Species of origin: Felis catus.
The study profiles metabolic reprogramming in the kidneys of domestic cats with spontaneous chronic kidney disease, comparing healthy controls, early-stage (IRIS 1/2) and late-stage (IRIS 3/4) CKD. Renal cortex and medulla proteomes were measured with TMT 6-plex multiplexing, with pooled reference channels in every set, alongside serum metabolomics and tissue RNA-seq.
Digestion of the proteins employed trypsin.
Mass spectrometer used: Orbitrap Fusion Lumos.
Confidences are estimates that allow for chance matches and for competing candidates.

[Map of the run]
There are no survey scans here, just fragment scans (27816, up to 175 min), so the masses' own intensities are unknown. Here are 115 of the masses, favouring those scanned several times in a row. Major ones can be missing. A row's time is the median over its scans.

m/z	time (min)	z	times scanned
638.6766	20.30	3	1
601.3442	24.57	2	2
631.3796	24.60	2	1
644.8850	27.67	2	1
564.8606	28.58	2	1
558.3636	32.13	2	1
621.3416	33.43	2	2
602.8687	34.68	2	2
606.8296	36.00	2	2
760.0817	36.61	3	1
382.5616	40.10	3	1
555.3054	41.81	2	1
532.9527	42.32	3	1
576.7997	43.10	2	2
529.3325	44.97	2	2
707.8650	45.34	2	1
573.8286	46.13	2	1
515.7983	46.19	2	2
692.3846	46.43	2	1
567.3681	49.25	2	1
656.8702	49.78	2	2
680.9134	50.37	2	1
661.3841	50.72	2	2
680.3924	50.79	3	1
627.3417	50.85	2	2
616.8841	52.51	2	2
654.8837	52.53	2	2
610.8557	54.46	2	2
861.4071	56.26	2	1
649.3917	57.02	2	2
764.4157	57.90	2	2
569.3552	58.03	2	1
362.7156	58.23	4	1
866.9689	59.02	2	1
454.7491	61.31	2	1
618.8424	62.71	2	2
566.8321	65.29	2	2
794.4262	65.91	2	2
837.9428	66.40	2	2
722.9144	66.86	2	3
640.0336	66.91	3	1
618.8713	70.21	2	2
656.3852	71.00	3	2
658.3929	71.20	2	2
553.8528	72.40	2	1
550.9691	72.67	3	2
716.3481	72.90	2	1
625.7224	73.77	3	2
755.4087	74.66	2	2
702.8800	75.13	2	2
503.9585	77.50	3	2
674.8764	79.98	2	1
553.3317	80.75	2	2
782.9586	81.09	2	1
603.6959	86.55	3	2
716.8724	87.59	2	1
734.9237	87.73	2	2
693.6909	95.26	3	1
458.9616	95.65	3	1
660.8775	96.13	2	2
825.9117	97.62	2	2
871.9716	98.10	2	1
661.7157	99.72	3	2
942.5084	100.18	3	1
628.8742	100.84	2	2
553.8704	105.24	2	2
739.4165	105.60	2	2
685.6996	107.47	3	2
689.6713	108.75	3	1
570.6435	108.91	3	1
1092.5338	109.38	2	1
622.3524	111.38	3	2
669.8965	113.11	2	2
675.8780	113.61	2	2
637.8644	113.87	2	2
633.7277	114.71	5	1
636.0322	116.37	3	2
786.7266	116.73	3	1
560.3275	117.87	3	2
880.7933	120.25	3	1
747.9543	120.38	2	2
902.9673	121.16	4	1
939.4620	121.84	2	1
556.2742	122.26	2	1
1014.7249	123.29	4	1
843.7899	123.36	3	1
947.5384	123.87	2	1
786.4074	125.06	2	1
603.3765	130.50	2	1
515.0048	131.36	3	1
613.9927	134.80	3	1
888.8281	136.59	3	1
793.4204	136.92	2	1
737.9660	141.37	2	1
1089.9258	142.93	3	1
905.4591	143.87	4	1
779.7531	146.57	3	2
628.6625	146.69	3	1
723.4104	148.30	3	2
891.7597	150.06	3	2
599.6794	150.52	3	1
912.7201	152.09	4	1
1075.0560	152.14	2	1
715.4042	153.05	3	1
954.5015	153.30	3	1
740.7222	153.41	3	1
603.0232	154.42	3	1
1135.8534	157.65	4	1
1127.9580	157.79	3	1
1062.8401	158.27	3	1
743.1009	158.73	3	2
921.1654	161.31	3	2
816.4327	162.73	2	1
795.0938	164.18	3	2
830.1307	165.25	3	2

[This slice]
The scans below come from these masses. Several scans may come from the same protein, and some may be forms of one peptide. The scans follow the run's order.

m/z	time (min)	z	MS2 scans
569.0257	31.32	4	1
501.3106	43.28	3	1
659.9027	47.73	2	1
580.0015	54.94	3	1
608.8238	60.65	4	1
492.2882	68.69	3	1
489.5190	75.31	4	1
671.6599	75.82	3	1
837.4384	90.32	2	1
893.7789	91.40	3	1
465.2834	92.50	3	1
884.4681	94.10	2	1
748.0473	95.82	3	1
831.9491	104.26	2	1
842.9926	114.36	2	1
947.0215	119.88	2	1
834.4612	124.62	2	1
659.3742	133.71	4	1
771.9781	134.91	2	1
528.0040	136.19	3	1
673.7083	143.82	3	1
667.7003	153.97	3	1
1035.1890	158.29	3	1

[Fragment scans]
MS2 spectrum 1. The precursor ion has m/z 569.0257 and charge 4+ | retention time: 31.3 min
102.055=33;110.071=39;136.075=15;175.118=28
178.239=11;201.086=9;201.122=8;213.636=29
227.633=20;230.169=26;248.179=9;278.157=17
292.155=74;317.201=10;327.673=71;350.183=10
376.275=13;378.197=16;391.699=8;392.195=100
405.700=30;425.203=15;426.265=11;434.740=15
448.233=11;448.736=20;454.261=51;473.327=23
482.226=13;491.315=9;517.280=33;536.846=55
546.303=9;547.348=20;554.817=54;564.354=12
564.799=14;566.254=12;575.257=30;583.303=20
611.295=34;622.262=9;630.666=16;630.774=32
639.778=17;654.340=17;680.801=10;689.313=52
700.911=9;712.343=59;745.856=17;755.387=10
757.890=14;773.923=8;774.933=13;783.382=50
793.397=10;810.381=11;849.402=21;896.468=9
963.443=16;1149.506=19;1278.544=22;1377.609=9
Best match: [+229.1629]-SHEAEIVEGENHTYC[+57.0215]IR - firm
Labelled peaks:
102.055=33 "immonium E";110.071=39 "immonium H";136.075=15 "immonium Y";175.118=28 "y1"
178.239=11 "n/a";201.086=9 "internal-EA";201.122=8 "n/a";213.636=29 "n/a"
227.633=20 "b2^2+";230.169=26 "intact tag";248.179=9 "n/a";278.157=17 "n/a"
292.155=74 "b3^2+";317.201=10 "b1";327.673=71 "b4^2+";350.183=10 "n/a"
376.275=13 "n/a";378.197=16 "n/a";391.699=8 "n/a";392.195=100 "b5^2+"
405.700=30 "n/a";425.203=15 "y6^2+";426.265=11 "a2";434.740=15 "n/a"
448.233=11 "y3";448.736=20 "b6^2+";454.261=51 "b2";473.327=23 "n/a"
482.226=13 "y7^2+";491.315=9 "n/a";517.280=33 "n/a";536.846=55 "n/a"
546.303=9 "n/a";547.348=20 "n/a";554.817=54 "n/a";564.354=12 "n/a"
564.799=14 "n/a";566.254=12 "y9-H2O^2+";575.257=30 "y9^2+";583.303=20 "b3"
611.295=34 "y4";622.262=9 "n/a";630.666=16 "n/a";630.774=32 "y10-H2O^2+"
639.778=17 "y10^2+";654.340=17 "b4";680.801=10 "y11-NH3^2+";689.313=52 "y11^2+"
700.911=9 "n/a";712.343=59 "y5";745.856=17 "y12^2+";755.387=10 "a5"
757.890=14 "n/a";773.923=8 "n/a";774.933=13 "n/a";783.382=50 "b5"
793.397=10 "n/a";810.381=11 "y13^2+";849.402=21 "y6";896.468=9 "b6"
963.443=16 "y7";1149.506=19 "y9";1278.544=22 "y10";1377.609=9 "y11"

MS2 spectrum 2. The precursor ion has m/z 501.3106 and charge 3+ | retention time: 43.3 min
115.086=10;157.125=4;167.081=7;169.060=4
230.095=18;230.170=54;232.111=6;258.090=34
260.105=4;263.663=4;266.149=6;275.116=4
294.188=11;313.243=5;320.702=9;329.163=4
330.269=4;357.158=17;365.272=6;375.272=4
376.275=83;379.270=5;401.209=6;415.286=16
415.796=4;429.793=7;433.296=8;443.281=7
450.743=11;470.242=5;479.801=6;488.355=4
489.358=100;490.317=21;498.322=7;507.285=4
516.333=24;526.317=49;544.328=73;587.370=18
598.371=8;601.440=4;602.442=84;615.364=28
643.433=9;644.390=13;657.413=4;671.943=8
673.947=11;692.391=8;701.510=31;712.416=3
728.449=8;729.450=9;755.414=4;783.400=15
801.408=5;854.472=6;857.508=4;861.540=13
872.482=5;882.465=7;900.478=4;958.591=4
Best match: EGK[+229.1629]PC[+57.0215]VLIK[+229.1629] - firm
Labelled peaks:
115.086=10 "n/a";157.125=4 "n/a";167.081=7 "n/a";169.060=4 "b2-H2O"
230.095=18 "internal-PC[+57.0215]-CO";230.170=54 "intact tag";232.111=6 "internal-C[+57.0215]V-CO";258.090=34 "internal-PC[+57.0215]"
260.105=4 "internal-C[+57.0215]V";263.663=4 "b3-H2O^2+";266.149=6 "n/a";275.116=4 "n/a"
294.188=11 "n/a";313.243=5 "n/a";320.702=9 "n/a";329.163=4 "n/a"
330.269=4 "n/a";357.158=17 "internal-PC[+57.0215]V";365.272=6 "n/a";375.272=4 "n/a"
376.275=83 "y1";379.270=5 "n/a";401.209=6 "b5^2+";415.286=16 "internal-GK[+229.1629]"
415.796=4 "n/a";429.793=7 "n/a";433.296=8 "n/a";443.281=7 "n/a"
450.743=11 "b6^2+";470.242=5 "internal-PC[+57.0215]VL";479.801=6 "y6^2+";488.355=4 "n/a"
489.358=100 "y2";490.317=21 "n/a";498.322=7 "n/a";507.285=4 "b7^2+"
516.333=24 "a3";526.317=49 "b3-H2O";544.328=73 "b3";587.370=18 "n/a"
598.371=8 "n/a";601.440=4 "n/a";602.442=84 "y3";615.364=28 "n/a"
643.433=9 "n/a";644.390=13 "n/a";657.413=4 "n/a";671.943=8 "n/a"
673.947=11 "n/a";692.391=8 "n/a";701.510=31 "y4";712.416=3 "n/a"
728.449=8 "n/a";729.450=9 "n/a";755.414=4 "n/a";783.400=15 "b5-H2O"
801.408=5 "b5";854.472=6 "n/a";857.508=4 "n/a";861.540=13 "y5"
872.482=5 "a6";882.465=7 "b6-H2O";900.478=4 "b6";958.591=4 "y6"

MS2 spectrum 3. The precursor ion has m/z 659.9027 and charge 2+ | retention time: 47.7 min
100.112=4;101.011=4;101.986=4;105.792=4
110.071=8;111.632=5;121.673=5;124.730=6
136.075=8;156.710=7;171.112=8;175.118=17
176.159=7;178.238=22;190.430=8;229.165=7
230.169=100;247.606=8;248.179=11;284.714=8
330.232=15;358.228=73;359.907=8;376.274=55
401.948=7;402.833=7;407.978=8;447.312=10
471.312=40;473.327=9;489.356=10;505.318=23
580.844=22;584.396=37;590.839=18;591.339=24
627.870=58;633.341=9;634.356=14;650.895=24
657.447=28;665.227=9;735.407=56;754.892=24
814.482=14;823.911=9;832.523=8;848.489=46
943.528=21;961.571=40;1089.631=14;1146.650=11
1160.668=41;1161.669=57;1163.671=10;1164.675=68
Best match: [+229.1629]-QLITEEK[+229.1629] - firm
Labelled peaks:
100.112=4 "n/a";101.011=4 "n/a";101.986=4 "n/a";105.792=4 "n/a"
110.071=8 "n/a";111.632=5 "n/a";121.673=5 "n/a";124.730=6 "n/a"
136.075=8 "n/a";156.710=7 "n/a";171.112=8 "n/a";175.118=17 "n/a"
176.159=7 "n/a";178.238=22 "n/a";190.430=8 "n/a";229.165=7 "n/a"
230.169=100 "intact tag";247.606=8 "n/a";248.179=11 "n/a";284.714=8 "n/a"
330.232=15 "a1";358.228=73 "b1";359.907=8 "n/a";376.274=55 "y1"
401.948=7 "n/a";402.833=7 "n/a";407.978=8 "n/a";447.312=10 "n/a"
471.312=40 "b2";473.327=9 "n/a";489.356=10 "n/a";505.318=23 "y2"
580.844=22 "n/a";584.396=37 "b3";590.839=18 "n/a";591.339=24 "n/a"
627.870=58 "n/a";633.341=9 "n/a";634.356=14 "y3";650.895=24 "parent-H2O^2+"
657.447=28 "n/a";665.227=9 "n/a";735.407=56 "y4";754.892=24 "n/a"
814.482=14 "b5";823.911=9 "n/a";832.523=8 "n/a";848.489=46 "y5"
943.528=21 "b6";961.571=40 "y6";1089.631=14 "n/a";1146.650=11 "n/a"
1160.668=41 "n/a";1161.669=57 "n/a";1163.671=10 "n/a";1164.675=68 "n/a"

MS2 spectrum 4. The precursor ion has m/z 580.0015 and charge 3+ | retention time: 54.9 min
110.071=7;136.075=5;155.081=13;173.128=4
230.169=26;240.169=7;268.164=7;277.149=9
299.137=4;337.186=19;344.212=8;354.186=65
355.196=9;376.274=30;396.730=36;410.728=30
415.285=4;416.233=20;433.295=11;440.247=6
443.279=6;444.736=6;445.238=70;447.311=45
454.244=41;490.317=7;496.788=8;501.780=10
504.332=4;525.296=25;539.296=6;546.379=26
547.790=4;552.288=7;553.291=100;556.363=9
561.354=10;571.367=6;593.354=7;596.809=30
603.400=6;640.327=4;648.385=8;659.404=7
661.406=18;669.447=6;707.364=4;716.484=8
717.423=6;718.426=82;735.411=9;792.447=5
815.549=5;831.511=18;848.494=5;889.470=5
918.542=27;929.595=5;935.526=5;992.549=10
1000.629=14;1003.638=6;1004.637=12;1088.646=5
Best match: [+229.1629]-GEHPGLSIGDVAK[+229.1629] - firm
Labelled peaks:
110.071=7 "immonium H";136.075=5 "n/a";155.081=13 "internal-PG";173.128=4 "n/a"
230.169=26 "intact tag";240.169=7 "n/a";268.164=7 "internal-PGL";277.149=9 "b3^2+"
299.137=4 "n/a";337.186=19 "n/a";344.212=8 "n/a";354.186=65 "b5^2+"
355.196=9 "internal-PGLS";376.274=30 "y1";396.730=36 "n/a";410.728=30 "b6^2+"
415.285=4 "n/a";416.233=20 "b2";433.295=11 "n/a";440.247=6 "n/a"
443.279=6 "n/a";444.736=6 "n/a";445.238=70 "b7-H2O^2+";447.311=45 "y2"
454.244=41 "b7^2+";490.317=7 "n/a";496.788=8 "n/a";501.780=10 "b8-H2O^2+"
504.332=4 "n/a";525.296=25 "a3";539.296=6 "b9^2+";546.379=26 "y3"
547.790=4 "n/a";552.288=7 "n/a";553.291=100 "b3";556.363=9 "n/a"
561.354=10 "n/a";571.367=6 "n/a";593.354=7 "y10^2+";596.809=30 "b10^2+"
603.400=6 "n/a";640.327=4 "n/a";648.385=8 "n/a";659.404=7 "n/a"
661.406=18 "y4";669.447=6 "n/a";707.364=4 "b5";716.484=8 "n/a"
717.423=6 "n/a";718.426=82 "y5";735.411=9 "n/a";792.447=5 "n/a"
815.549=5 "n/a";831.511=18 "y6";848.494=5 "n/a";889.470=5 "b7-H2O"
918.542=27 "y7";929.595=5 "n/a";935.526=5 "n/a";992.549=10 "n/a"
1000.629=14 "n/a";1003.638=6 "n/a";1004.637=12 "n/a";1088.646=5 "y9"

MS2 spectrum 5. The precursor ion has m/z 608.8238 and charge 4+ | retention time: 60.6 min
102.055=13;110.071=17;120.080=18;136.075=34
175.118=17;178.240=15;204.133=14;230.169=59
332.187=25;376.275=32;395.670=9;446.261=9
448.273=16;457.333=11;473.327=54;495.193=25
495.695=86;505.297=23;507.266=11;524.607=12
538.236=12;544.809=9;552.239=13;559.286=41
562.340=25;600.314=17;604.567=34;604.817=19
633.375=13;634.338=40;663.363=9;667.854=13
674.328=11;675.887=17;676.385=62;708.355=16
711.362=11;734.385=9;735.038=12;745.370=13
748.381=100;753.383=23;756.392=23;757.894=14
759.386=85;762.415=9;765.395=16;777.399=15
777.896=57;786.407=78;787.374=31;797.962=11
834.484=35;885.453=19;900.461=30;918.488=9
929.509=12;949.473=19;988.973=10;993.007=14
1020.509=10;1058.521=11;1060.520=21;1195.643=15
Best match: [+229.1629]-AFGENIGYSEK[+229.1629]DRFQGR - firm
Labelled peaks:
102.055=13 "immonium E";110.071=17 "n/a";120.080=18 "immonium F";136.075=34 "immonium Y"
175.118=17 "y1";178.240=15 "n/a";204.133=14 "n/a";230.169=59 "intact tag"
332.187=25 "y5^2+";376.275=32 "n/a";395.670=9 "n/a";446.261=9 "n/a"
448.273=16 "b2";457.333=11 "n/a";473.327=54 "n/a";495.193=25 "n/a"
495.695=86 "n/a";505.297=23 "b3";507.266=11 "y4";524.607=12 "y11^3+"
538.236=12 "n/a";544.809=9 "n/a";552.239=13 "n/a";559.286=41 "n/a"
562.340=25 "n/a";600.314=17 "y13^3+";604.567=34 "parent-NH3^4+";604.817=19 "parent-NH3^4+ isotope"
633.375=13 "n/a";634.338=40 "b4";663.363=9 "y5";667.854=13 "y9-NH3^2+"
674.328=11 "n/a";675.887=17 "n/a";676.385=62 "n/a";708.355=16 "n/a"
711.362=11 "y16^3+";734.385=9 "b15^3+";735.038=12 "n/a";745.370=13 "n/a"
748.381=100 "b5";753.383=23 "b16^3+";756.392=23 "n/a";757.894=14 "y10^2+"
759.386=85 "n/a";762.415=9 "n/a";765.395=16 "n/a";777.399=15 "y11-H2O^2+"
777.896=57 "y11-NH3^2+";786.407=78 "y11^2+";787.374=31 "n/a";797.962=11 "n/a"
834.484=35 "n/a";885.453=19 "b12^2+";900.461=30 "b7-H2O";918.488=9 "b7"
929.509=12 "n/a";949.473=19 "n/a";988.973=10 "n/a";993.007=14 "y15^2+"
1020.509=10 "n/a";1058.521=11 "n/a";1060.520=21 "n/a";1195.643=15 "n/a"

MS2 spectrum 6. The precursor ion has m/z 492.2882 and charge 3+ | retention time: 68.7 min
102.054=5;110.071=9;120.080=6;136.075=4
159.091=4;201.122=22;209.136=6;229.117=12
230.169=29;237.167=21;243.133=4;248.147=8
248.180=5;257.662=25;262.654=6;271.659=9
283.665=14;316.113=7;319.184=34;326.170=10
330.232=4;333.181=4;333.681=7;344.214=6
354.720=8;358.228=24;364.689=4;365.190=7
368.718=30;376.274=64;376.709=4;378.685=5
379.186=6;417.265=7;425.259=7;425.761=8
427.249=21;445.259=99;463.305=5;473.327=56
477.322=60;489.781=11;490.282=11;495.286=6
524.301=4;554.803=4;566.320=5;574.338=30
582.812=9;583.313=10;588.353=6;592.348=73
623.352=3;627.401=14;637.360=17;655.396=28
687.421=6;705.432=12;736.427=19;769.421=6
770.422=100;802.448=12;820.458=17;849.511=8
Best match: [+229.1629]-QSPIDIDTK[+229.1629] - firm
Labelled peaks:
102.054=5 "n/a";110.071=9 "n/a";120.080=6 "n/a";136.075=4 "n/a"
159.091=4 "n/a";201.122=22 "internal-ID-CO";209.136=6 "n/a";229.117=12 "internal-ID"
230.169=29 "intact tag";237.167=21 "n/a";243.133=4 "n/a";248.147=8 "n/a"
248.180=5 "n/a";257.662=25 "n/a";262.654=6 "n/a";271.659=9 "n/a"
283.665=14 "n/a";316.113=7 "n/a";319.184=34 "n/a";326.170=10 "internal-PID"
330.232=4 "a1";333.181=4 "n/a";333.681=7 "n/a";344.214=6 "y4-H2O^2+"
354.720=8 "n/a";358.228=24 "b1";364.689=4 "n/a";365.190=7 "n/a"
368.718=30 "n/a";376.274=64 "y1";376.709=4 "n/a";378.685=5 "n/a"
379.186=6 "n/a";417.265=7 "a2";425.259=7 "n/a";425.761=8 "n/a"
427.249=21 "b2-H2O";445.259=99 "b2";463.305=5 "n/a";473.327=56 "n/a"
477.322=60 "y2";489.781=11 "n/a";490.282=11 "n/a";495.286=6 "n/a"
524.301=4 "b3-H2O";554.803=4 "n/a";566.320=5 "n/a";574.338=30 "y3-H2O"
582.812=9 "n/a";583.313=10 "n/a";588.353=6 "n/a";592.348=73 "y3"
623.352=3 "n/a";627.401=14 "a4";637.360=17 "n/a";655.396=28 "b4"
687.421=6 "y4-H2O";705.432=12 "y4";736.427=19 "n/a";769.421=6 "n/a"
770.422=100 "b5";802.448=12 "y5-H2O";820.458=17 "y5";849.511=8 "n/a"

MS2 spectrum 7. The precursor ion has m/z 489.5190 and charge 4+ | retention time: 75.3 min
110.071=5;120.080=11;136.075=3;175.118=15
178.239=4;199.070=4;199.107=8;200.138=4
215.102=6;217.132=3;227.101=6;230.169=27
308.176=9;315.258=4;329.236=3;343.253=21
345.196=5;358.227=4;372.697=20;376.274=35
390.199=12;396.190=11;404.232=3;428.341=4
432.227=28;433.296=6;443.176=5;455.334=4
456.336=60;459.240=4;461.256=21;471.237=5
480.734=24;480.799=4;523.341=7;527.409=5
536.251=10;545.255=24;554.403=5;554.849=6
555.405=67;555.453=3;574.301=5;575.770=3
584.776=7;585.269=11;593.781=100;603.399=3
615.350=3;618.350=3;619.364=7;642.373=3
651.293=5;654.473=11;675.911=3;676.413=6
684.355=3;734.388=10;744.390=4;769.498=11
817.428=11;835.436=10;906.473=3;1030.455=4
Best match: [+229.1629]-LLVVDPETDEHFRR - firm
Labelled peaks:
110.071=5 "immonium H";120.080=11 "immonium F";136.075=3 "n/a";175.118=15 "y1"
178.239=4 "n/a";199.070=4 "n/a";199.107=8 "internal-PE-CO";200.138=4 "n/a"
215.102=6 "internal-VD";217.132=3 "n/a";227.101=6 "internal-PE";230.169=27 "intact tag"
308.176=9 "y4^2+";315.258=4 "a1";329.236=3 "n/a";343.253=21 "b1"
345.196=5 "n/a";358.227=4 "n/a";372.697=20 "y5^2+";376.274=35 "n/a"
390.199=12 "n/a";396.190=11 "y9^3+";404.232=3 "n/a";428.341=4 "a2"
432.227=28 "n/a";433.296=6 "n/a";443.176=5 "internal-DPET";455.334=4 "n/a"
456.336=60 "b2";459.240=4 "n/a";461.256=21 "y3-NH3";471.237=5 "n/a"
480.734=24 "y7^2+";480.799=4 "n/a";523.341=7 "n/a";527.409=5 "a3"
536.251=10 "y8-H2O^2+";545.255=24 "y8^2+";554.403=5 "n/a";554.849=6 "n/a"
555.405=67 "b3";555.453=3 "n/a";574.301=5 "n/a";575.770=3 "n/a"
584.776=7 "y9-H2O^2+";585.269=11 "y9-NH3^2+";593.781=100 "y9^2+";603.399=3 "n/a"
615.350=3 "y4";618.350=3 "n/a";619.364=7 "n/a";642.373=3 "n/a"
651.293=5 "y10^2+";654.473=11 "b4";675.911=3 "n/a";676.413=6 "n/a"
684.355=3 "n/a";734.388=10 "n/a";744.390=4 "y5";769.498=11 "b5"
817.428=11 "n/a";835.436=10 "n/a";906.473=3 "n/a";1030.455=4 "n/a"

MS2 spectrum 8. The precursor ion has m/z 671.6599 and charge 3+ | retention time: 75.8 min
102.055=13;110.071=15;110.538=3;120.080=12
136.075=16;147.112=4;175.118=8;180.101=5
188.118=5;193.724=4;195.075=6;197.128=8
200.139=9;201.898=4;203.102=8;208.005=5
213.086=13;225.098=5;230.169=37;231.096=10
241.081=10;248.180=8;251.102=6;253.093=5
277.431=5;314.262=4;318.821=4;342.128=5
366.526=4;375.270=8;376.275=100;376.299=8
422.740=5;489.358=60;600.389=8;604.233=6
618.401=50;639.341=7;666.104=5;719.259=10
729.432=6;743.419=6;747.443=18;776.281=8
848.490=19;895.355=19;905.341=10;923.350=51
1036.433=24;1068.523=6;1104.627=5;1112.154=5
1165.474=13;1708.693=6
Best match: YDTDHSGFIETEELK[+229.1629] - firm
Labelled peaks:
102.055=13 "immonium E";110.071=15 "immonium H";110.538=3 "n/a";120.080=12 "immonium F"
136.075=16 "immonium Y";147.112=4 "n/a";175.118=8 "n/a";180.101=5 "n/a"
188.118=5 "n/a";193.724=4 "n/a";195.075=6 "n/a";197.128=8 "n/a"
200.139=9 "n/a";201.898=4 "n/a";203.102=8 "internal-ET-CO";208.005=5 "n/a"
213.086=13 "internal-ET-H2O";225.098=5 "internal-HS";230.169=37 "intact tag";231.096=10 "internal-ET"
241.081=10 "n/a";248.180=8 "n/a";251.102=6 "a2";253.093=5 "internal-DH"
277.431=5 "n/a";314.262=4 "n/a";318.821=4 "n/a";342.128=5 "n/a"
366.526=4 "n/a";375.270=8 "n/a";376.275=100 "y1";376.299=8 "n/a"
422.740=5 "n/a";489.358=60 "y2";600.389=8 "y3-H2O";604.233=6 "n/a"
618.401=50 "y3";639.341=7 "y9-NH3^2+";666.104=5 "n/a";719.259=10 "b6"
729.432=6 "y4-H2O";743.419=6 "n/a";747.443=18 "y4";776.281=8 "b7"
848.490=19 "y5";895.355=19 "a8";905.341=10 "b8-H2O";923.350=51 "b8"
1036.433=24 "b9";1068.523=6 "n/a";1104.627=5 "n/a";1112.154=5 "n/a"
1165.474=13 "b10";1708.693=6 "n/a"

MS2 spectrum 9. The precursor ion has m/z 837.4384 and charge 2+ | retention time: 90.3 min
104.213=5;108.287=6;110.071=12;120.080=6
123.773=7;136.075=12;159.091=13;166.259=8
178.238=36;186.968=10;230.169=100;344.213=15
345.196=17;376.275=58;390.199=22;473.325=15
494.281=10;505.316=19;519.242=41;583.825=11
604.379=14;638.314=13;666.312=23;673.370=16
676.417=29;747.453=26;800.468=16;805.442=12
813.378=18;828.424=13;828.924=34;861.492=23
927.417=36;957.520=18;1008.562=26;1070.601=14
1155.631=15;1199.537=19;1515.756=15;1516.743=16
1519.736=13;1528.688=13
Best match: [+229.1629]-C[+57.0215]EFFNAGGSVK[+229.1629] - firm
Labelled peaks:
104.213=5 "n/a";108.287=6 "n/a";110.071=12 "n/a";120.080=6 "immonium F"
123.773=7 "n/a";136.075=12 "n/a";159.091=13 "n/a";166.259=8 "n/a"
178.238=36 "n/a";186.968=10 "n/a";230.169=100 "intact tag";344.213=15 "n/a"
345.196=17 "n/a";376.275=58 "y1";390.199=22 "b1";473.325=15 "n/a"
494.281=10 "n/a";505.316=19 "n/a";519.242=41 "b2";583.825=11 "n/a"
604.379=14 "n/a";638.314=13 "a3";666.312=23 "b3";673.370=16 "n/a"
676.417=29 "y5";747.453=26 "y6";800.468=16 "n/a";805.442=12 "n/a"
813.378=18 "b4";828.424=13 "parent-H2O^2+";828.924=34 "parent-NH3^2+";861.492=23 "y7"
927.417=36 "b5";957.520=18 "n/a";1008.562=26 "y8";1070.601=14 "n/a"
1155.631=15 "y9";1199.537=19 "b9";1515.756=15 "n/a";1516.743=16 "n/a"
1519.736=13 "n/a";1528.688=13 "n/a"

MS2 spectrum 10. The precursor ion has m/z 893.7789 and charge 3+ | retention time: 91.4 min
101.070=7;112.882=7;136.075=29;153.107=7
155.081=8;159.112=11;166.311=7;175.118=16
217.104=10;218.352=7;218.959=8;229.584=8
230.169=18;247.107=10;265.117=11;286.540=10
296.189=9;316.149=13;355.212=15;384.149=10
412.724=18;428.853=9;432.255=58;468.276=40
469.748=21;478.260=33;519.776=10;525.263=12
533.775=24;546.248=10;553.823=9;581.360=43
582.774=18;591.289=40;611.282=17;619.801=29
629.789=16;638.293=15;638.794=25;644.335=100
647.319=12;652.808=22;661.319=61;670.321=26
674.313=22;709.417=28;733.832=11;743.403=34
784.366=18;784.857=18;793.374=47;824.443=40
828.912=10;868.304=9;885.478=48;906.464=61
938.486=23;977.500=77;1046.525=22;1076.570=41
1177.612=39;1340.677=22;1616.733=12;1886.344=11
Best match: [+229.1629]-THIQDNQDGTYTVAYVPDVTGR - firm
Labelled peaks:
101.070=7 "immonium Q";112.882=7 "n/a";136.075=29 "immonium Y";153.107=7 "n/a"
155.081=8 "n/a";159.112=11 "n/a";166.311=7 "n/a";175.118=16 "y1"
217.104=10 "n/a";218.352=7 "n/a";218.959=8 "n/a";229.584=8 "n/a"
230.169=18 "intact tag";247.107=10 "internal-TY-H2O";265.117=11 "internal-TY";286.540=10 "n/a"
296.189=9 "n/a";316.149=13 "internal-DVT";355.212=15 "b4^2+";384.149=10 "n/a"
412.724=18 "b5^2+";428.853=9 "n/a";432.255=58 "y4";468.276=40 "b2"
469.748=21 "b6^2+";478.260=33 "n/a";519.776=10 "n/a";525.263=12 "b7-NH3^2+"
533.775=24 "b7^2+";546.248=10 "n/a";553.823=9 "n/a";581.360=43 "b3"
582.774=18 "b8-NH3^2+";591.289=40 "b8^2+";611.282=17 "b9-NH3^2+";619.801=29 "b9^2+"
629.789=16 "n/a";638.293=15 "n/a";638.794=25 "n/a";644.335=100 "y6"
647.319=12 "n/a";652.808=22 "n/a";661.319=61 "b10-H2O^2+";670.321=26 "b10^2+"
674.313=22 "n/a";709.417=28 "b4";733.832=11 "n/a";743.403=34 "y7"
784.366=18 "n/a";784.857=18 "n/a";793.374=47 "b12-H2O^2+";824.443=40 "b5"
828.912=10 "n/a";868.304=9 "n/a";885.478=48 "n/a";906.464=61 "y8"
938.486=23 "b6";977.500=77 "y9";1046.525=22 "n/a";1076.570=41 "y10"
1177.612=39 "y11";1340.677=22 "y12";1616.733=12 "n/a";1886.344=11 "n/a"

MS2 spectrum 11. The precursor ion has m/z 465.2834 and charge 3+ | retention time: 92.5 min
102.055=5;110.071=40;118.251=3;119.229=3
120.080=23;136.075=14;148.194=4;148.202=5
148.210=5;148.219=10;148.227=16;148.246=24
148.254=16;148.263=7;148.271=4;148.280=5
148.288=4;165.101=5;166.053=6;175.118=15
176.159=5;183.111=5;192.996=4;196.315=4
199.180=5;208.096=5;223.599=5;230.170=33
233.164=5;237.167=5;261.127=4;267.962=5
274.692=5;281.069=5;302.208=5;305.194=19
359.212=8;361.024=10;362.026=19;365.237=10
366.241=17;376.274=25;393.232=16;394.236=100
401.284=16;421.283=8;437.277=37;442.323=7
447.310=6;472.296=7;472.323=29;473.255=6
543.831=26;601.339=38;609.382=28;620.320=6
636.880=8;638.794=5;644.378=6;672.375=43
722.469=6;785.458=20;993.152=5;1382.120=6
Best match: [+229.1629]-EIEAIHAILR - firm
Labelled peaks:
102.055=5 "immonium E";110.071=40 "immonium H";118.251=3 "n/a";119.229=3 "n/a"
120.080=23 "n/a";136.075=14 "n/a";148.194=4 "n/a";148.202=5 "n/a"
148.210=5 "n/a";148.219=10 "n/a";148.227=16 "n/a";148.246=24 "n/a"
148.254=16 "n/a";148.263=7 "n/a";148.271=4 "n/a";148.280=5 "n/a"
148.288=4 "n/a";165.101=5 "n/a";166.053=6 "n/a";175.118=15 "y1"
176.159=5 "n/a";183.111=5 "n/a";192.996=4 "n/a";196.315=4 "n/a"
199.180=5 "n/a";208.096=5 "n/a";223.599=5 "n/a";230.170=33 "intact tag"
233.164=5 "n/a";237.167=5 "n/a";261.127=4 "n/a";267.962=5 "n/a"
274.692=5 "n/a";281.069=5 "n/a";302.208=5 "n/a";305.194=19 "y5^2+"
359.212=8 "b1";361.024=10 "n/a";362.026=19 "n/a";365.237=10 "n/a"
366.241=17 "n/a";376.274=25 "n/a";393.232=16 "n/a";394.236=100 "n/a"
401.284=16 "y3";421.283=8 "n/a";437.277=37 "n/a";442.323=7 "n/a"
447.310=6 "n/a";472.296=7 "b2";472.323=29 "y4";473.255=6 "n/a"
543.831=26 "n/a";601.339=38 "b3";609.382=28 "y5";620.320=6 "n/a"
636.880=8 "n/a";638.794=5 "n/a";644.378=6 "a4";672.375=43 "b4"
722.469=6 "y6";785.458=20 "b5";993.152=5 "n/a";1382.120=6 "n/a"

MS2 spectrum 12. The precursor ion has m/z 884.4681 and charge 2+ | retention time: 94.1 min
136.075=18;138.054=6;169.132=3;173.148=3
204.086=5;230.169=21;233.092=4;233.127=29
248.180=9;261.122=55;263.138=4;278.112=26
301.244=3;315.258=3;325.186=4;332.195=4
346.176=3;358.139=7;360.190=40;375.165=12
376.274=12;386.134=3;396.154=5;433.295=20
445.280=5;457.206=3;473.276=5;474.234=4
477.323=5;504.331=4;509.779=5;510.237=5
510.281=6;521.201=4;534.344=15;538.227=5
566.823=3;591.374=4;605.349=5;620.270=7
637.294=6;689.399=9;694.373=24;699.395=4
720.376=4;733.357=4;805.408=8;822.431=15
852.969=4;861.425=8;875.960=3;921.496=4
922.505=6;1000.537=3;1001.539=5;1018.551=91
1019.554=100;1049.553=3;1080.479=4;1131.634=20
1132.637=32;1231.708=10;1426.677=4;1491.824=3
Best match: YNPYVLPVQC[+57.0215]TGK[+229.1629] - firm
Labelled peaks:
136.075=18 "immonium Y";138.054=6 "n/a";169.132=3 "n/a";173.148=3 "n/a"
204.086=5 "n/a";230.169=21 "intact tag";233.092=4 "n/a";233.127=29 "internal-PY-CO"
248.180=9 "n/a";261.122=55 "internal-PY";263.138=4 "internal-YV";278.112=26 "b2"
301.244=3 "n/a";315.258=3 "n/a";325.186=4 "internal-PVQ";332.195=4 "n/a"
346.176=3 "n/a";358.139=7 "b3-NH3";360.190=40 "internal-PYV";375.165=12 "b3"
376.274=12 "y1";386.134=3 "n/a";396.154=5 "n/a";433.295=20 "y2"
445.280=5 "n/a";457.206=3 "n/a";473.276=5 "internal-PYVL";474.234=4 "internal-NPYV"
477.323=5 "n/a";504.331=4 "n/a";509.779=5 "y7^2+";510.237=5 "n/a"
510.281=6 "y7^2+ isotope";521.201=4 "b4-NH3";534.344=15 "y3";538.227=5 "b4"
566.823=3 "n/a";591.374=4 "n/a";605.349=5 "n/a";620.270=7 "b5-NH3"
637.294=6 "b5";689.399=9 "n/a";694.373=24 "y4";699.395=4 "n/a"
720.376=4 "n/a";733.357=4 "b6-NH3";805.408=8 "y5-NH3";822.431=15 "y5"
852.969=4 "n/a";861.425=8 "n/a";875.960=3 "parent-NH3^2+";921.496=4 "y6"
922.505=6 "n/a";1000.537=3 "y7-H2O";1001.539=5 "n/a";1018.551=91 "y7"
1019.554=100 "y7 isotope";1049.553=3 "n/a";1080.479=4 "n/a";1131.634=20 "y8"
1132.637=32 "n/a";1231.708=10 "n/a";1426.677=4 "n/a";1491.824=3 "n/a"

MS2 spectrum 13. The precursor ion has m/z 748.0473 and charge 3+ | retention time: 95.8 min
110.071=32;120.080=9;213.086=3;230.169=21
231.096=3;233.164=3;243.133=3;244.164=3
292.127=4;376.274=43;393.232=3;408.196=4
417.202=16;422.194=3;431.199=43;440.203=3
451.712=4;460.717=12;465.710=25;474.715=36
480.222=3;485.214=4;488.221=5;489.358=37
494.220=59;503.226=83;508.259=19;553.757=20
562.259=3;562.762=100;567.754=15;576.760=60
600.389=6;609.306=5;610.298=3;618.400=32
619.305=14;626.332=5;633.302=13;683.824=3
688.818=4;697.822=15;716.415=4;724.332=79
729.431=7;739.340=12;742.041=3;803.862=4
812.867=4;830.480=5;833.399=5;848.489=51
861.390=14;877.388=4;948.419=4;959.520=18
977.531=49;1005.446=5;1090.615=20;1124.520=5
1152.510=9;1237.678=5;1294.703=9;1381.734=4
Against scan 8, the neutral mass is about 229.16 Da heavier. Shared peaks include scan 8's y1, y2, y3 and y5. Shifted by that mass: scan 8's b6 to 948.419, b7 to 1005.446, b8 to 1152.510.
Best match: [+229.1629]-YDTDHSGFIETEELK[+229.1629] - firm
Labelled peaks:
110.071=32 "immonium H";120.080=9 "immonium F";213.086=3 "internal-ET-H2O";230.169=21 "intact tag"
231.096=3 "internal-ET";233.164=3 "n/a";243.133=3 "internal-IE";244.164=3 "n/a"
292.127=4 "internal-SGF";376.274=43 "y1";393.232=3 "b1";408.196=4 "n/a"
417.202=16 "n/a";422.194=3 "b5-H2O^2+";431.199=43 "b5^2+";440.203=3 "n/a"
451.712=4 "n/a";460.717=12 "n/a";465.710=25 "b6-H2O^2+";474.715=36 "b6^2+"
480.222=3 "n/a";485.214=4 "n/a";488.221=5 "n/a";489.358=37 "y2"
494.220=59 "b7-H2O^2+";503.226=83 "b7^2+";508.259=19 "b2";553.757=20 "n/a"
562.259=3 "n/a";562.762=100 "n/a";567.754=15 "b8-H2O^2+";576.760=60 "b8^2+"
600.389=6 "y3-H2O";609.306=5 "b3";610.298=3 "n/a";618.400=32 "y3"
619.305=14 "n/a";626.332=5 "n/a";633.302=13 "b9^2+";683.824=3 "n/a"
688.818=4 "b10-H2O^2+";697.822=15 "b10^2+";716.415=4 "n/a";724.332=79 "b4"
729.431=7 "y4-H2O";739.340=12 "b11-H2O^2+";742.041=3 "parent-H2O^3+";803.862=4 "b12-H2O^2+"
812.867=4 "b12^2+";830.480=5 "y5-H2O";833.399=5 "a5";848.489=51 "y5"
861.390=14 "b5";877.388=4 "b13^2+";948.419=4 "b6";959.520=18 "y6-H2O"
977.531=49 "y6";1005.446=5 "b7";1090.615=20 "y7";1124.520=5 "a8"
1152.510=9 "b8";1237.678=5 "y8";1294.703=9 "y9";1381.734=4 "y10"

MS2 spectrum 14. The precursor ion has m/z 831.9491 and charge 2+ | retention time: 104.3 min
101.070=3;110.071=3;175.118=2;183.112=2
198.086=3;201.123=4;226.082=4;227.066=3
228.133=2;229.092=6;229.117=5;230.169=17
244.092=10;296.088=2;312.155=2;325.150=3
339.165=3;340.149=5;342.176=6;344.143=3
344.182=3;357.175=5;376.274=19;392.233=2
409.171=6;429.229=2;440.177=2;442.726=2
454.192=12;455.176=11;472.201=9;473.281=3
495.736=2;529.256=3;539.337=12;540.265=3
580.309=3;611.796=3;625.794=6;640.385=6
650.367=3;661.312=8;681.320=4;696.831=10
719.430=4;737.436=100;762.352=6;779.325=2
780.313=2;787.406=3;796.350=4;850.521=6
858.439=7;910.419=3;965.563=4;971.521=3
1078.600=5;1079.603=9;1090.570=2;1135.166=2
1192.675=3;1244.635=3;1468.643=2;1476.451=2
Best match: QDLDINNIPTYK[+229.1629] - firm
Labelled peaks:
101.070=3 "a1";110.071=3 "n/a";175.118=2 "n/a";183.112=2 "n/a"
198.086=3 "n/a";201.123=4 "internal-DL-CO";226.082=4 "b2-H2O";227.066=3 "b2-NH3"
228.133=2 "internal-IN";229.092=6 "internal-NN";229.117=5 "internal-DL";230.169=17 "intact tag"
244.092=10 "b2";296.088=2 "n/a";312.155=2 "n/a";325.150=3 "n/a"
339.165=3 "b3-H2O";340.149=5 "b3-NH3";342.176=6 "internal-INN";344.143=3 "internal-DLD"
344.182=3 "n/a";357.175=5 "b3";376.274=19 "y1";392.233=2 "n/a"
409.171=6 "n/a";429.229=2 "n/a";440.177=2 "n/a";442.726=2 "n/a"
454.192=12 "b4-H2O";455.176=11 "b4-NH3";472.201=9 "b4";473.281=3 "n/a"
495.736=2 "n/a";529.256=3 "n/a";539.337=12 "y2";540.265=3 "n/a"
580.309=3 "n/a";611.796=3 "n/a";625.794=6 "n/a";640.385=6 "y3"
650.367=3 "n/a";661.312=8 "n/a";681.320=4 "b6-H2O";696.831=10 "n/a"
719.430=4 "y4-H2O";737.436=100 "y4";762.352=6 "n/a";779.325=2 "n/a"
780.313=2 "n/a";787.406=3 "n/a";796.350=4 "b7-NH3";850.521=6 "y5"
858.439=7 "n/a";910.419=3 "n/a";965.563=4 "n/a";971.521=3 "n/a"
1078.600=5 "y7";1079.603=9 "n/a";1090.570=2 "n/a";1135.166=2 "n/a"
1192.675=3 "n/a";1244.635=3 "n/a";1468.643=2 "n/a";1476.451=2 "n/a"

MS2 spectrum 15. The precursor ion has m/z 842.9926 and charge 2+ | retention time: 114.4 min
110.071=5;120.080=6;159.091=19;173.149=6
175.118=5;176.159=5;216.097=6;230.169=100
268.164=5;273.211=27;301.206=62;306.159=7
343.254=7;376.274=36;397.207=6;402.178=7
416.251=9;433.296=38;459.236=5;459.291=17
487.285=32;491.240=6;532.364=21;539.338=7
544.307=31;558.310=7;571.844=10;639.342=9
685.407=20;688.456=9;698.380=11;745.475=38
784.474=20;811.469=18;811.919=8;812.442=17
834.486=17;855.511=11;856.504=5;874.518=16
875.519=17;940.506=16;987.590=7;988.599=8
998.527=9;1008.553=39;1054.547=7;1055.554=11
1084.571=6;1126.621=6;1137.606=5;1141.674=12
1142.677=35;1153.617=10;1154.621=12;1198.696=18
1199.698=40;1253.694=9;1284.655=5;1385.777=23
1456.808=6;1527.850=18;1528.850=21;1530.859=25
Best match: [+229.1629]-AWGPGLEGGVVGK[+229.1629] - firm
Labelled peaks:
110.071=5 "n/a";120.080=6 "n/a";159.091=19 "immonium W";173.149=6 "n/a"
175.118=5 "n/a";176.159=5 "n/a";216.097=6 "n/a";230.169=100 "intact tag"
268.164=5 "internal-PGL";273.211=27 "a1";301.206=62 "b1";306.159=7 "n/a"
343.254=7 "n/a";376.274=36 "y1";397.207=6 "internal-PGLE";402.178=7 "n/a"
416.251=9 "n/a";433.296=38 "y2";459.236=5 "n/a";459.291=17 "a2"
487.285=32 "b2";491.240=6 "n/a";532.364=21 "y3";539.338=7 "n/a"
544.307=31 "b3";558.310=7 "n/a";571.844=10 "n/a";639.342=9 "n/a"
685.407=20 "n/a";688.456=9 "y5";698.380=11 "b5";745.475=38 "y6"
784.474=20 "n/a";811.469=18 "b6";811.919=8 "n/a";812.442=17 "n/a"
834.486=17 "n/a";855.511=11 "n/a";856.504=5 "y7-H2O";874.518=16 "y7"
875.519=17 "y7 isotope";940.506=16 "b7";987.590=7 "n/a";988.599=8 "n/a"
998.527=9 "n/a";1008.553=39 "n/a";1054.547=7 "b9";1055.554=11 "n/a"
1084.571=6 "n/a";1126.621=6 "n/a";1137.606=5 "n/a";1141.674=12 "y10"
1142.677=35 "n/a";1153.617=10 "b10";1154.621=12 "b10 isotope";1198.696=18 "y11"
1199.698=40 "n/a";1253.694=9 "n/a";1284.655=5 "n/a";1385.777=23 "n/a"
1456.808=6 "n/a";1527.850=18 "n/a";1528.850=21 "n/a";1530.859=25 "n/a"

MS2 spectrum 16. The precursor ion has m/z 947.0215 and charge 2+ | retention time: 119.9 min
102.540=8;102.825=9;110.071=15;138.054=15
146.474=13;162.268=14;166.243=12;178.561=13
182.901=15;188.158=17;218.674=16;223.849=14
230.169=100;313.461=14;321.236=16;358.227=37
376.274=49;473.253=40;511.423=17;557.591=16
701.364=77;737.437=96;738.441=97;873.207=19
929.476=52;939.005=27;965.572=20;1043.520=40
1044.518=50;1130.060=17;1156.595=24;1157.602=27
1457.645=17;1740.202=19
Best match: [+229.1629]-QDLDIN[+0.9840]NIPTYK[+229.1629] - good
Labelled peaks:
102.540=8 "n/a";102.825=9 "n/a";110.071=15 "n/a";138.054=15 "n/a"
146.474=13 "n/a";162.268=14 "n/a";166.243=12 "n/a";178.561=13 "n/a"
182.901=15 "n/a";188.158=17 "n/a";218.674=16 "n/a";223.849=14 "n/a"
230.169=100 "intact tag";313.461=14 "n/a";321.236=16 "n/a";358.227=37 "b1"
376.274=49 "y1";473.253=40 "b2";511.423=17 "n/a";557.591=16 "n/a"
701.364=77 "b4";737.437=96 "y4";738.441=97 "n/a";873.207=19 "n/a"
929.476=52 "b6";939.005=27 "n/a";965.572=20 "n/a";1043.520=40 "b7"
1044.518=50 "b7 isotope";1130.060=17 "n/a";1156.595=24 "b8";1157.602=27 "b8 isotope"
1457.645=17 "n/a";1740.202=19 "n/a"

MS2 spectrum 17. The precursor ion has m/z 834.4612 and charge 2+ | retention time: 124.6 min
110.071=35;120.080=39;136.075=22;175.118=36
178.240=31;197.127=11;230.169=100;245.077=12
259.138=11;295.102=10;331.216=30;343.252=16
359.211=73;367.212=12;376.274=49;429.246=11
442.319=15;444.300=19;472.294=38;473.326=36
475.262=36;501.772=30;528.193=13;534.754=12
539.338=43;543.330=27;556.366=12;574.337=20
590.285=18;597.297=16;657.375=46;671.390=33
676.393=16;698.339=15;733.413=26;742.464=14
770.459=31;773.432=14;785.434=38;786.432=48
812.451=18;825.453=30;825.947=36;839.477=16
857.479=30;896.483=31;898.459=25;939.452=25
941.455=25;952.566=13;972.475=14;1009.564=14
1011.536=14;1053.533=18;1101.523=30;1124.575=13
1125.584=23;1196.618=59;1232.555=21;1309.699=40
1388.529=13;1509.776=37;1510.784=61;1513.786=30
Best match: [+229.1629]-EIANISITSFSTR - firm
Labelled peaks:
110.071=35 "n/a";120.080=39 "immonium F";136.075=22 "n/a";175.118=36 "y1"
178.240=31 "n/a";197.127=11 "n/a";230.169=100 "intact tag";245.077=12 "n/a"
259.138=11 "y2-NH3";295.102=10 "n/a";331.216=30 "a1";343.252=16 "n/a"
359.211=73 "b1";367.212=12 "n/a";376.274=49 "n/a";429.246=11 "n/a"
442.319=15 "n/a";444.300=19 "a2";472.294=38 "b2";473.326=36 "n/a"
475.262=36 "n/a";501.772=30 "n/a";528.193=13 "n/a";534.754=12 "n/a"
539.338=43 "n/a";543.330=27 "b3";556.366=12 "n/a";574.337=20 "n/a"
590.285=18 "n/a";597.297=16 "y5";657.375=46 "b4";671.390=33 "n/a"
676.393=16 "n/a";698.339=15 "y6";733.413=26 "n/a";742.464=14 "a5"
770.459=31 "b5";773.432=14 "n/a";785.434=38 "n/a";786.432=48 "n/a"
812.451=18 "n/a";825.453=30 "parent-H2O^2+";825.947=36 "parent-NH3^2+";839.477=16 "b6-H2O"
857.479=30 "b6";896.483=31 "n/a";898.459=25 "y8";939.452=25 "n/a"
941.455=25 "n/a";952.566=13 "b7-H2O";972.475=14 "n/a";1009.564=14 "n/a"
1011.536=14 "y9";1053.533=18 "n/a";1101.523=30 "n/a";1124.575=13 "n/a"
1125.584=23 "y10";1196.618=59 "y11";1232.555=21 "n/a";1309.699=40 "y12"
1388.529=13 "n/a";1509.776=37 "n/a";1510.784=61 "n/a";1513.786=30 "n/a"

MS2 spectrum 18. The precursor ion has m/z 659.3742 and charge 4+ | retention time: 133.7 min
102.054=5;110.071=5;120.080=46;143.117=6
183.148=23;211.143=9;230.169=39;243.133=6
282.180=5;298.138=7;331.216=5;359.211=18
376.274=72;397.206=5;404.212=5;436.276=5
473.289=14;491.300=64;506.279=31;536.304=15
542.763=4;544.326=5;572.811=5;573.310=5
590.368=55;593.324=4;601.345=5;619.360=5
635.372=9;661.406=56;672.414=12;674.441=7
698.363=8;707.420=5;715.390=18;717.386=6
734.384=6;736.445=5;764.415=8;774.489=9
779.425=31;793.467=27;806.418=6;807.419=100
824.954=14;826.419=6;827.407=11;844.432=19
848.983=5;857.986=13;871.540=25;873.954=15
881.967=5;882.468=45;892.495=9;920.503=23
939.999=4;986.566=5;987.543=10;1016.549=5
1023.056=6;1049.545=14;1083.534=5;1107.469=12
Best match: [+229.1629]-EFPGFLENQK[+229.1629]DPLAVDK[+229.1629] - firm
Labelled peaks:
102.054=5 "immonium E";110.071=5 "n/a";120.080=46 "immonium F";143.117=6 "n/a"
183.148=23 "internal-PL-CO";211.143=9 "internal-PL";230.169=39 "intact tag";243.133=6 "internal-LE"
282.180=5 "internal-PLA";298.138=7 "n/a";331.216=5 "a1";359.211=18 "b1"
376.274=72 "y1";397.206=5 "internal-DPLA";404.212=5 "n/a";436.276=5 "y6^2+"
473.289=14 "y2-H2O";491.300=64 "y2";506.279=31 "b2";536.304=15 "n/a"
542.763=4 "n/a";544.326=5 "n/a";572.811=5 "n/a";573.310=5 "n/a"
590.368=55 "y3";593.324=4 "n/a";601.345=5 "internal-QK[+229.1629]D";619.360=5 "n/a"
635.372=9 "n/a";661.406=56 "y4";672.414=12 "y8^2+";674.441=7 "n/a"
698.363=8 "n/a";707.420=5 "n/a";715.390=18 "internal-NQK[+229.1629]D";717.386=6 "n/a"
734.384=6 "n/a";736.445=5 "y9^2+";764.415=8 "n/a";774.489=9 "y5"
779.425=31 "a5";793.467=27 "y10^2+";806.418=6 "n/a";807.419=100 "b5"
824.954=14 "b10^2+";826.419=6 "n/a";827.407=11 "n/a";844.432=19 "n/a"
848.983=5 "y11-H2O^2+";857.986=13 "y11^2+";871.540=25 "y6";873.954=15 "b11-NH3^2+"
881.967=5 "n/a";882.468=45 "b11^2+";892.495=9 "n/a";920.503=23 "b6"
939.999=4 "n/a";986.566=5 "y7";987.543=10 "b13^2+";1016.549=5 "n/a"
1023.056=6 "b14^2+";1049.545=14 "b7";1083.534=5 "n/a";1107.469=12 "n/a"

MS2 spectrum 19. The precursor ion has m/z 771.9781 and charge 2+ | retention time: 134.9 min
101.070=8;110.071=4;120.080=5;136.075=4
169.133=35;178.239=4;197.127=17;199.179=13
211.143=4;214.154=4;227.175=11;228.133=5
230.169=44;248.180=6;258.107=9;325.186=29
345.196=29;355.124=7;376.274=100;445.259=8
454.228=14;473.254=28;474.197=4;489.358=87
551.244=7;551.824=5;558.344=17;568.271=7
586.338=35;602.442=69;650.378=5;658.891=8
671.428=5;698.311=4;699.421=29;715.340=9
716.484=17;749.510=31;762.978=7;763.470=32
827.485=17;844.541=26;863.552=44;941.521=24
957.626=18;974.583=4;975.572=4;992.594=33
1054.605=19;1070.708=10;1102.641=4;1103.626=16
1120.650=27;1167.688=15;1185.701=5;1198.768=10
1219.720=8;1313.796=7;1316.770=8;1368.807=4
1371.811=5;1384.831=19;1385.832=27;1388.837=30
Best match: LLPVQENFLLK[+229.1629] - firm
Labelled peaks:
101.070=8 "immonium Q";110.071=4 "n/a";120.080=5 "immonium F";136.075=4 "n/a"
169.133=35 "internal-PV-CO";178.239=4 "n/a";197.127=17 "internal-PV";199.179=13 "a2"
211.143=4 "internal-LP";214.154=4 "n/a";227.175=11 "b2";228.133=5 "internal-VQ"
230.169=44 "intact tag";248.180=6 "n/a";258.107=9 "internal-QE";325.186=29 "internal-PVQ"
345.196=29 "n/a";355.124=7 "n/a";376.274=100 "y1";445.259=8 "n/a"
454.228=14 "internal-PVQE";473.254=28 "n/a";474.197=4 "n/a";489.358=87 "y2"
551.244=7 "n/a";551.824=5 "y7-H2O^2+";558.344=17 "n/a";568.271=7 "internal-PVQEN"
586.338=35 "n/a";602.442=69 "y3";650.378=5 "y9-NH3^2+";658.891=8 "y9^2+"
671.428=5 "n/a";698.311=4 "n/a";699.421=29 "n/a";715.340=9 "internal-PVQENF"
716.484=17 "n/a";749.510=31 "y4";762.978=7 "n/a";763.470=32 "n/a"
827.485=17 "n/a";844.541=26 "n/a";863.552=44 "y5";941.521=24 "n/a"
957.626=18 "n/a";974.583=4 "y6-H2O";975.572=4 "y6-NH3";992.594=33 "y6"
1054.605=19 "n/a";1070.708=10 "n/a";1102.641=4 "y7-H2O";1103.626=16 "y7-NH3"
1120.650=27 "y7";1167.688=15 "n/a";1185.701=5 "n/a";1198.768=10 "n/a"
1219.720=8 "y8";1313.796=7 "n/a";1316.770=8 "y9";1368.807=4 "n/a"
1371.811=5 "n/a";1384.831=19 "n/a";1385.832=27 "n/a";1388.837=30 "n/a"
Looks chimeric with: [+229.1629]-DQLIQNLLK[+229.1629] (2+, m/z 771.98): 473.254 -> b2; 586.338 -> b3; 699.421 -> b4; 716.484 -> y4; 827.485 -> b5; 844.541 -> y5; 941.521 -> b6; 957.626 -> y6; 1054.605 -> b7; 1070.708 -> y7; 1167.688 -> b8; 1198.768 -> y8

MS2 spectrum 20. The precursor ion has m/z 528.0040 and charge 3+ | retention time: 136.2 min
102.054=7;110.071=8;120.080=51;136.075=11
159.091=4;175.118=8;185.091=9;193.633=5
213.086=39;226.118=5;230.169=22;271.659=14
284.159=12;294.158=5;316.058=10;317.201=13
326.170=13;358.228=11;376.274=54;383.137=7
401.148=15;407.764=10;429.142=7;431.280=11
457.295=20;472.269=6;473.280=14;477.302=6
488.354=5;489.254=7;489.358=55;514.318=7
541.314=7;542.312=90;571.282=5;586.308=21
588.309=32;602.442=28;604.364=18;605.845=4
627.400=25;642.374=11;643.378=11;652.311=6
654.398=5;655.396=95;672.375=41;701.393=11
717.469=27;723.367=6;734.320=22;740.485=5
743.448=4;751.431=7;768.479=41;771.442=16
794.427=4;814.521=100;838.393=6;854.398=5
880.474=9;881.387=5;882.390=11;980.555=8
Best match: [+229.1629]-SPQILPDILK[+229.1629] - firm
Labelled peaks:
102.054=7 "n/a";110.071=8 "n/a";120.080=51 "n/a";136.075=11 "n/a"
159.091=4 "n/a";175.118=8 "n/a";185.091=9 "internal-PD-CO";193.633=5 "n/a"
213.086=39 "internal-PD";226.118=5 "internal-PQ";230.169=22 "intact tag";271.659=14 "n/a"
284.159=12 "n/a";294.158=5 "n/a";316.058=10 "n/a";317.201=13 "b1"
326.170=13 "internal-LPD";358.228=11 "n/a";376.274=54 "y1";383.137=7 "n/a"
401.148=15 "n/a";407.764=10 "y5^2+";429.142=7 "n/a";431.280=11 "n/a"
457.295=20 "n/a";472.269=6 "n/a";473.280=14 "n/a";477.302=6 "n/a"
488.354=5 "n/a";489.254=7 "n/a";489.358=55 "y2";514.318=7 "a3"
541.314=7 "n/a";542.312=90 "b3";571.282=5 "n/a";586.308=21 "n/a"
588.309=32 "n/a";602.442=28 "y3";604.364=18 "n/a";605.845=4 "n/a"
627.400=25 "a4";642.374=11 "n/a";643.378=11 "n/a";652.311=6 "n/a"
654.398=5 "n/a";655.396=95 "b4";672.375=41 "n/a";701.393=11 "n/a"
717.469=27 "y4";723.367=6 "n/a";734.320=22 "n/a";740.485=5 "a5"
743.448=4 "n/a";751.431=7 "n/a";768.479=41 "b5";771.442=16 "n/a"
794.427=4 "n/a";814.521=100 "y5";838.393=6 "n/a";854.398=5 "n/a"
880.474=9 "n/a";881.387=5 "n/a";882.390=11 "n/a";980.555=8 "b7"

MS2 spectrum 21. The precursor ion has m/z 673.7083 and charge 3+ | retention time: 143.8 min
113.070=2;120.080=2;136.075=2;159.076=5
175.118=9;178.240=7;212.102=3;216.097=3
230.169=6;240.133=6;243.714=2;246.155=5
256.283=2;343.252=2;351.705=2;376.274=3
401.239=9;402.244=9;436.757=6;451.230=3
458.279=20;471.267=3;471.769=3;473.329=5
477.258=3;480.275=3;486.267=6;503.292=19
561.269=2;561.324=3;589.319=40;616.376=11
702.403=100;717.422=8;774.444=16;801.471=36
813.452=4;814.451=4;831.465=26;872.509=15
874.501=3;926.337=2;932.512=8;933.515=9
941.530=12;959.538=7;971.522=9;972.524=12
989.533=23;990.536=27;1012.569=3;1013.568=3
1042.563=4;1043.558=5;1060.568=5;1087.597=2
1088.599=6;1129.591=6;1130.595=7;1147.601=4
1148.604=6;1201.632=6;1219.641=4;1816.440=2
Best match: [+229.1629]-LDMLVASAGTGGTITGVAR - firm
Labelled peaks:
113.070=2 "n/a";120.080=2 "n/a";136.075=2 "n/a";159.076=5 "internal-AS"
175.118=9 "y1";178.240=7 "n/a";212.102=3 "n/a";216.097=3 "internal-SAG"
230.169=6 "intact tag";240.133=6 "n/a";243.714=2 "n/a";246.155=5 "y2"
256.283=2 "n/a";343.252=2 "b1";351.705=2 "n/a";376.274=3 "n/a"
401.239=9 "n/a";402.244=9 "y4";436.757=6 "n/a";451.230=3 "n/a"
458.279=20 "b2";471.267=3 "n/a";471.769=3 "n/a";473.329=5 "n/a"
477.258=3 "n/a";480.275=3 "n/a";486.267=6 "y5-NH3";503.292=19 "y5"
561.269=2 "n/a";561.324=3 "a3";589.319=40 "b3";616.376=11 "y6"
702.403=100 "b4";717.422=8 "y7";774.444=16 "y8";801.471=36 "b5"
813.452=4 "y9-H2O";814.451=4 "y9-H2O isotope";831.465=26 "y9";872.509=15 "b6"
874.501=3 "n/a";926.337=2 "n/a";932.512=8 "y10";933.515=9 "y10 isotope"
941.530=12 "b7-H2O";959.538=7 "b7";971.522=9 "y11-H2O";972.524=12 "n/a"
989.533=23 "y11";990.536=27 "y11 isotope";1012.569=3 "b8-H2O";1013.568=3 "b8-H2O isotope"
1042.563=4 "y12-H2O";1043.558=5 "y12-H2O isotope";1060.568=5 "y12";1087.597=2 "b9"
1088.599=6 "n/a";1129.591=6 "y13-H2O";1130.595=7 "y13-H2O isotope";1147.601=4 "y13"
1148.604=6 "n/a";1201.632=6 "n/a";1219.641=4 "n/a";1816.440=2 "n/a"

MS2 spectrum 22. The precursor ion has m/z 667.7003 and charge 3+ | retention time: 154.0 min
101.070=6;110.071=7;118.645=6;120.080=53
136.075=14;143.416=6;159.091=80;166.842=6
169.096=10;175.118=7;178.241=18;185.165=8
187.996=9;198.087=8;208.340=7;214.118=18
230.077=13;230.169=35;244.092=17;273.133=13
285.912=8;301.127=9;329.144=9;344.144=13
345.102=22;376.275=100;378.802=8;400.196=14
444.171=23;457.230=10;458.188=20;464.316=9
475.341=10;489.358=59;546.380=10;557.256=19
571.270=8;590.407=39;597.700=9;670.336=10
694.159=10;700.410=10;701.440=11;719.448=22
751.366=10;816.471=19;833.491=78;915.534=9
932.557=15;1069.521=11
Best match: VNDDIIVNWVNETLK[+229.1629] - firm
Labelled peaks:
101.070=6 "n/a";110.071=7 "n/a";118.645=6 "n/a";120.080=53 "n/a"
136.075=14 "n/a";143.416=6 "n/a";159.091=80 "immonium W";166.842=6 "n/a"
169.096=10 "n/a";175.118=7 "n/a";178.241=18 "n/a";185.165=8 "n/a"
187.996=9 "n/a";198.087=8 "n/a";208.340=7 "n/a";214.118=18 "b2"
230.077=13 "internal-ND";230.169=35 "intact tag";244.092=17 "internal-NE";273.133=13 "internal-NW-CO"
285.912=8 "n/a";301.127=9 "internal-NW";329.144=9 "b3";344.144=13 "internal-DDI"
345.102=22 "internal-NDD";376.275=100 "y1";378.802=8 "n/a";400.196=14 "internal-VNW"
444.171=23 "b4";457.230=10 "internal-DDII";458.188=20 "internal-NDDI";464.316=9 "n/a"
475.341=10 "n/a";489.358=59 "y2";546.380=10 "n/a";557.256=19 "b5"
571.270=8 "n/a";590.407=39 "y3";597.700=9 "n/a";670.336=10 "b6"
694.159=10 "n/a";700.410=10 "n/a";701.440=11 "y4-H2O";719.448=22 "y4"
751.366=10 "n/a";816.471=19 "y5-NH3";833.491=78 "y5";915.534=9 "y6-NH3"
932.557=15 "y6";1069.521=11 "b9"

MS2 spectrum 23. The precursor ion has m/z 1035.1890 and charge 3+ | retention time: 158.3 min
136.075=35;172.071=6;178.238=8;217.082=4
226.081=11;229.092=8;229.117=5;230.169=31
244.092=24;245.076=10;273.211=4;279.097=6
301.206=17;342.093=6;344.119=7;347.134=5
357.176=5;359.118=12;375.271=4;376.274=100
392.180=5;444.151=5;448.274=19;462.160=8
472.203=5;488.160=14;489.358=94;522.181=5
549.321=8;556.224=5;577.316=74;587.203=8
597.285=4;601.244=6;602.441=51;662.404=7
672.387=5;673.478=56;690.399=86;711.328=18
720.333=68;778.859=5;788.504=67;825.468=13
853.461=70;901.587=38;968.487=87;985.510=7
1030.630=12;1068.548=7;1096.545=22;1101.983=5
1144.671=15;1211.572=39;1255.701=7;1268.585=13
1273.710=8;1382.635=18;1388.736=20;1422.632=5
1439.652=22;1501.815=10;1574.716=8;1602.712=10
Best match: [+229.1629]-AFELYDQDGNGYIDENELDALLK[+229.1629] - firm
Labelled peaks:
136.075=35 "immonium Y";172.071=6 "internal-GN";178.238=8 "n/a";217.082=4 "internal-DE-CO"
226.081=11 "n/a";229.092=8 "internal-GNG";229.117=5 "internal-ID";230.169=31 "intact tag"
244.092=24 "internal-DQ";245.076=10 "internal-DE";273.211=4 "a1";279.097=6 "internal-YD"
301.206=17 "b1";342.093=6 "n/a";344.119=7 "internal-DGNG";347.134=5 "n/a"
357.176=5 "internal-NEL";359.118=12 "internal-DQD";375.271=4 "n/a";376.274=100 "y1"
392.180=5 "internal-LYD";444.151=5 "n/a";448.274=19 "b2";462.160=8 "n/a"
472.203=5 "internal-IDEN";488.160=14 "internal-DENE";489.358=94 "y2";522.181=5 "internal-YDQD"
549.321=8 "a3";556.224=5 "n/a";577.316=74 "b3";587.203=8 "n/a"
597.285=4 "n/a";601.244=6 "n/a";602.441=51 "y3";662.404=7 "a4"
672.387=5 "b4-H2O";673.478=56 "y4";690.399=86 "b4";711.328=18 "n/a"
720.333=68 "n/a";778.859=5 "n/a";788.504=67 "y5";825.468=13 "a5"
853.461=70 "b5";901.587=38 "y6";968.487=87 "b6";985.510=7 "n/a"
1030.630=12 "y7";1068.548=7 "a7";1096.545=22 "b7";1101.983=5 "n/a"
1144.671=15 "y8";1211.572=39 "b8";1255.701=7 "y9-H2O";1268.585=13 "b9"
1273.710=8 "y9";1382.635=18 "b10";1388.736=20 "y10";1422.632=5 "b11-NH3"
1439.652=22 "b11";1501.815=10 "y11";1574.716=8 "a12";1602.712=10 "b12"

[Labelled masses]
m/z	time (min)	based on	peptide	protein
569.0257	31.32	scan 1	[+229.1629]-SHEAEIVEGENHTYC[+57.0215]IR	FLNA
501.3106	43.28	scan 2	EGK[+229.1629]PC[+57.0215]VLIK[+229.1629]	ATP1B1
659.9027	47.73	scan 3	[+229.1629]-QLITEEK[+229.1629]	DPP4
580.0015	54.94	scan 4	[+229.1629]-GEHPGLSIGDVAK[+229.1629]	HMGB1
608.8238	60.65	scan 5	[+229.1629]-AFGENIGYSEK[+229.1629]DRFQGR	ATP1B1
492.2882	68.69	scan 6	[+229.1629]-QSPIDIDTK[+229.1629]	CA2
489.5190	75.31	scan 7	[+229.1629]-LLVVDPETDEHFRR	NHERF2
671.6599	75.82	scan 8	YDTDHSGFIETEELK[+229.1629]	CALB1
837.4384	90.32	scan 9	[+229.1629]-C[+57.0215]EFFNAGGSVK[+229.1629]	CBS
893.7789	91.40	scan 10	[+229.1629]-THIQDNQDGTYTVAYVPDVTGR	FLNA
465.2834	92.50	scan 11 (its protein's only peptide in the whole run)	[+229.1629]-EIEAIHAILR	TRIP11 (rests on one peptide)
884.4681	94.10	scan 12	YNPYVLPVQC[+57.0215]TGK[+229.1629]	ATP1B1
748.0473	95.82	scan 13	[+229.1629]-YDTDHSGFIETEELK[+229.1629]	CALB1
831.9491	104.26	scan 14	QDLDINNIPTYK[+229.1629]	CALB1
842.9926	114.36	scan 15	[+229.1629]-AWGPGLEGGVVGK[+229.1629]	FLNA
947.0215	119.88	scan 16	[+229.1629]-QDLDIN[+0.9840]NIPTYK[+229.1629]	CALB1
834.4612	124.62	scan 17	[+229.1629]-EIANISITSFSTR	NIF3L1
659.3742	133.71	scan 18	[+229.1629]-EFPGFLENQK[+229.1629]DPLAVDK[+229.1629]	Protein S100-A10 (A0ABI7ZF33)
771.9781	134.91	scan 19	LLPVQENFLLK[+229.1629]	CALB1
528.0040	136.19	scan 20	[+229.1629]-SPQILPDILK[+229.1629]	CBS
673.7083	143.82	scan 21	[+229.1629]-LDMLVASAGTGGTITGVAR	CBS
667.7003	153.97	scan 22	VNDDIIVNWVNETLK[+229.1629]	LCP1
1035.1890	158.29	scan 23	[+229.1629]-AFELYDQDGNGYIDENELDALLK[+229.1629]	CALB1

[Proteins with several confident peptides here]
- Scans 1, 10 and 15: 3 peptides of Calponin-homology (CH) domain-containing protein (FLNA, A0ABI7VSR4). These scans cover residues 581-593, 1594-1615 and 2185-2201 of its 2647 residues.
- Scans 2, 5 and 12: 3 peptides of Sodium/potassium-transporting ATPase subunit beta (ATP1B1, A0ABI7W9M3). These scans cover residues 171-179, 204-216 and 278-294 of its 303 residues.
- Scans 8, 13, 14, 16, 19 and 23: 4 peptides of Calbindin (CALB1, A0ABI7YN78). These scans cover residues 110-124, 170-180, 194-216 and 224-235 of its 261 residues.
- Scans 9, 20 and 21: 3 peptides of Cystathionine beta-synthase (CBS, A0ABI7ZK01). These scans cover residues 312-321, 348-358 and 487-505 of its 830 residues.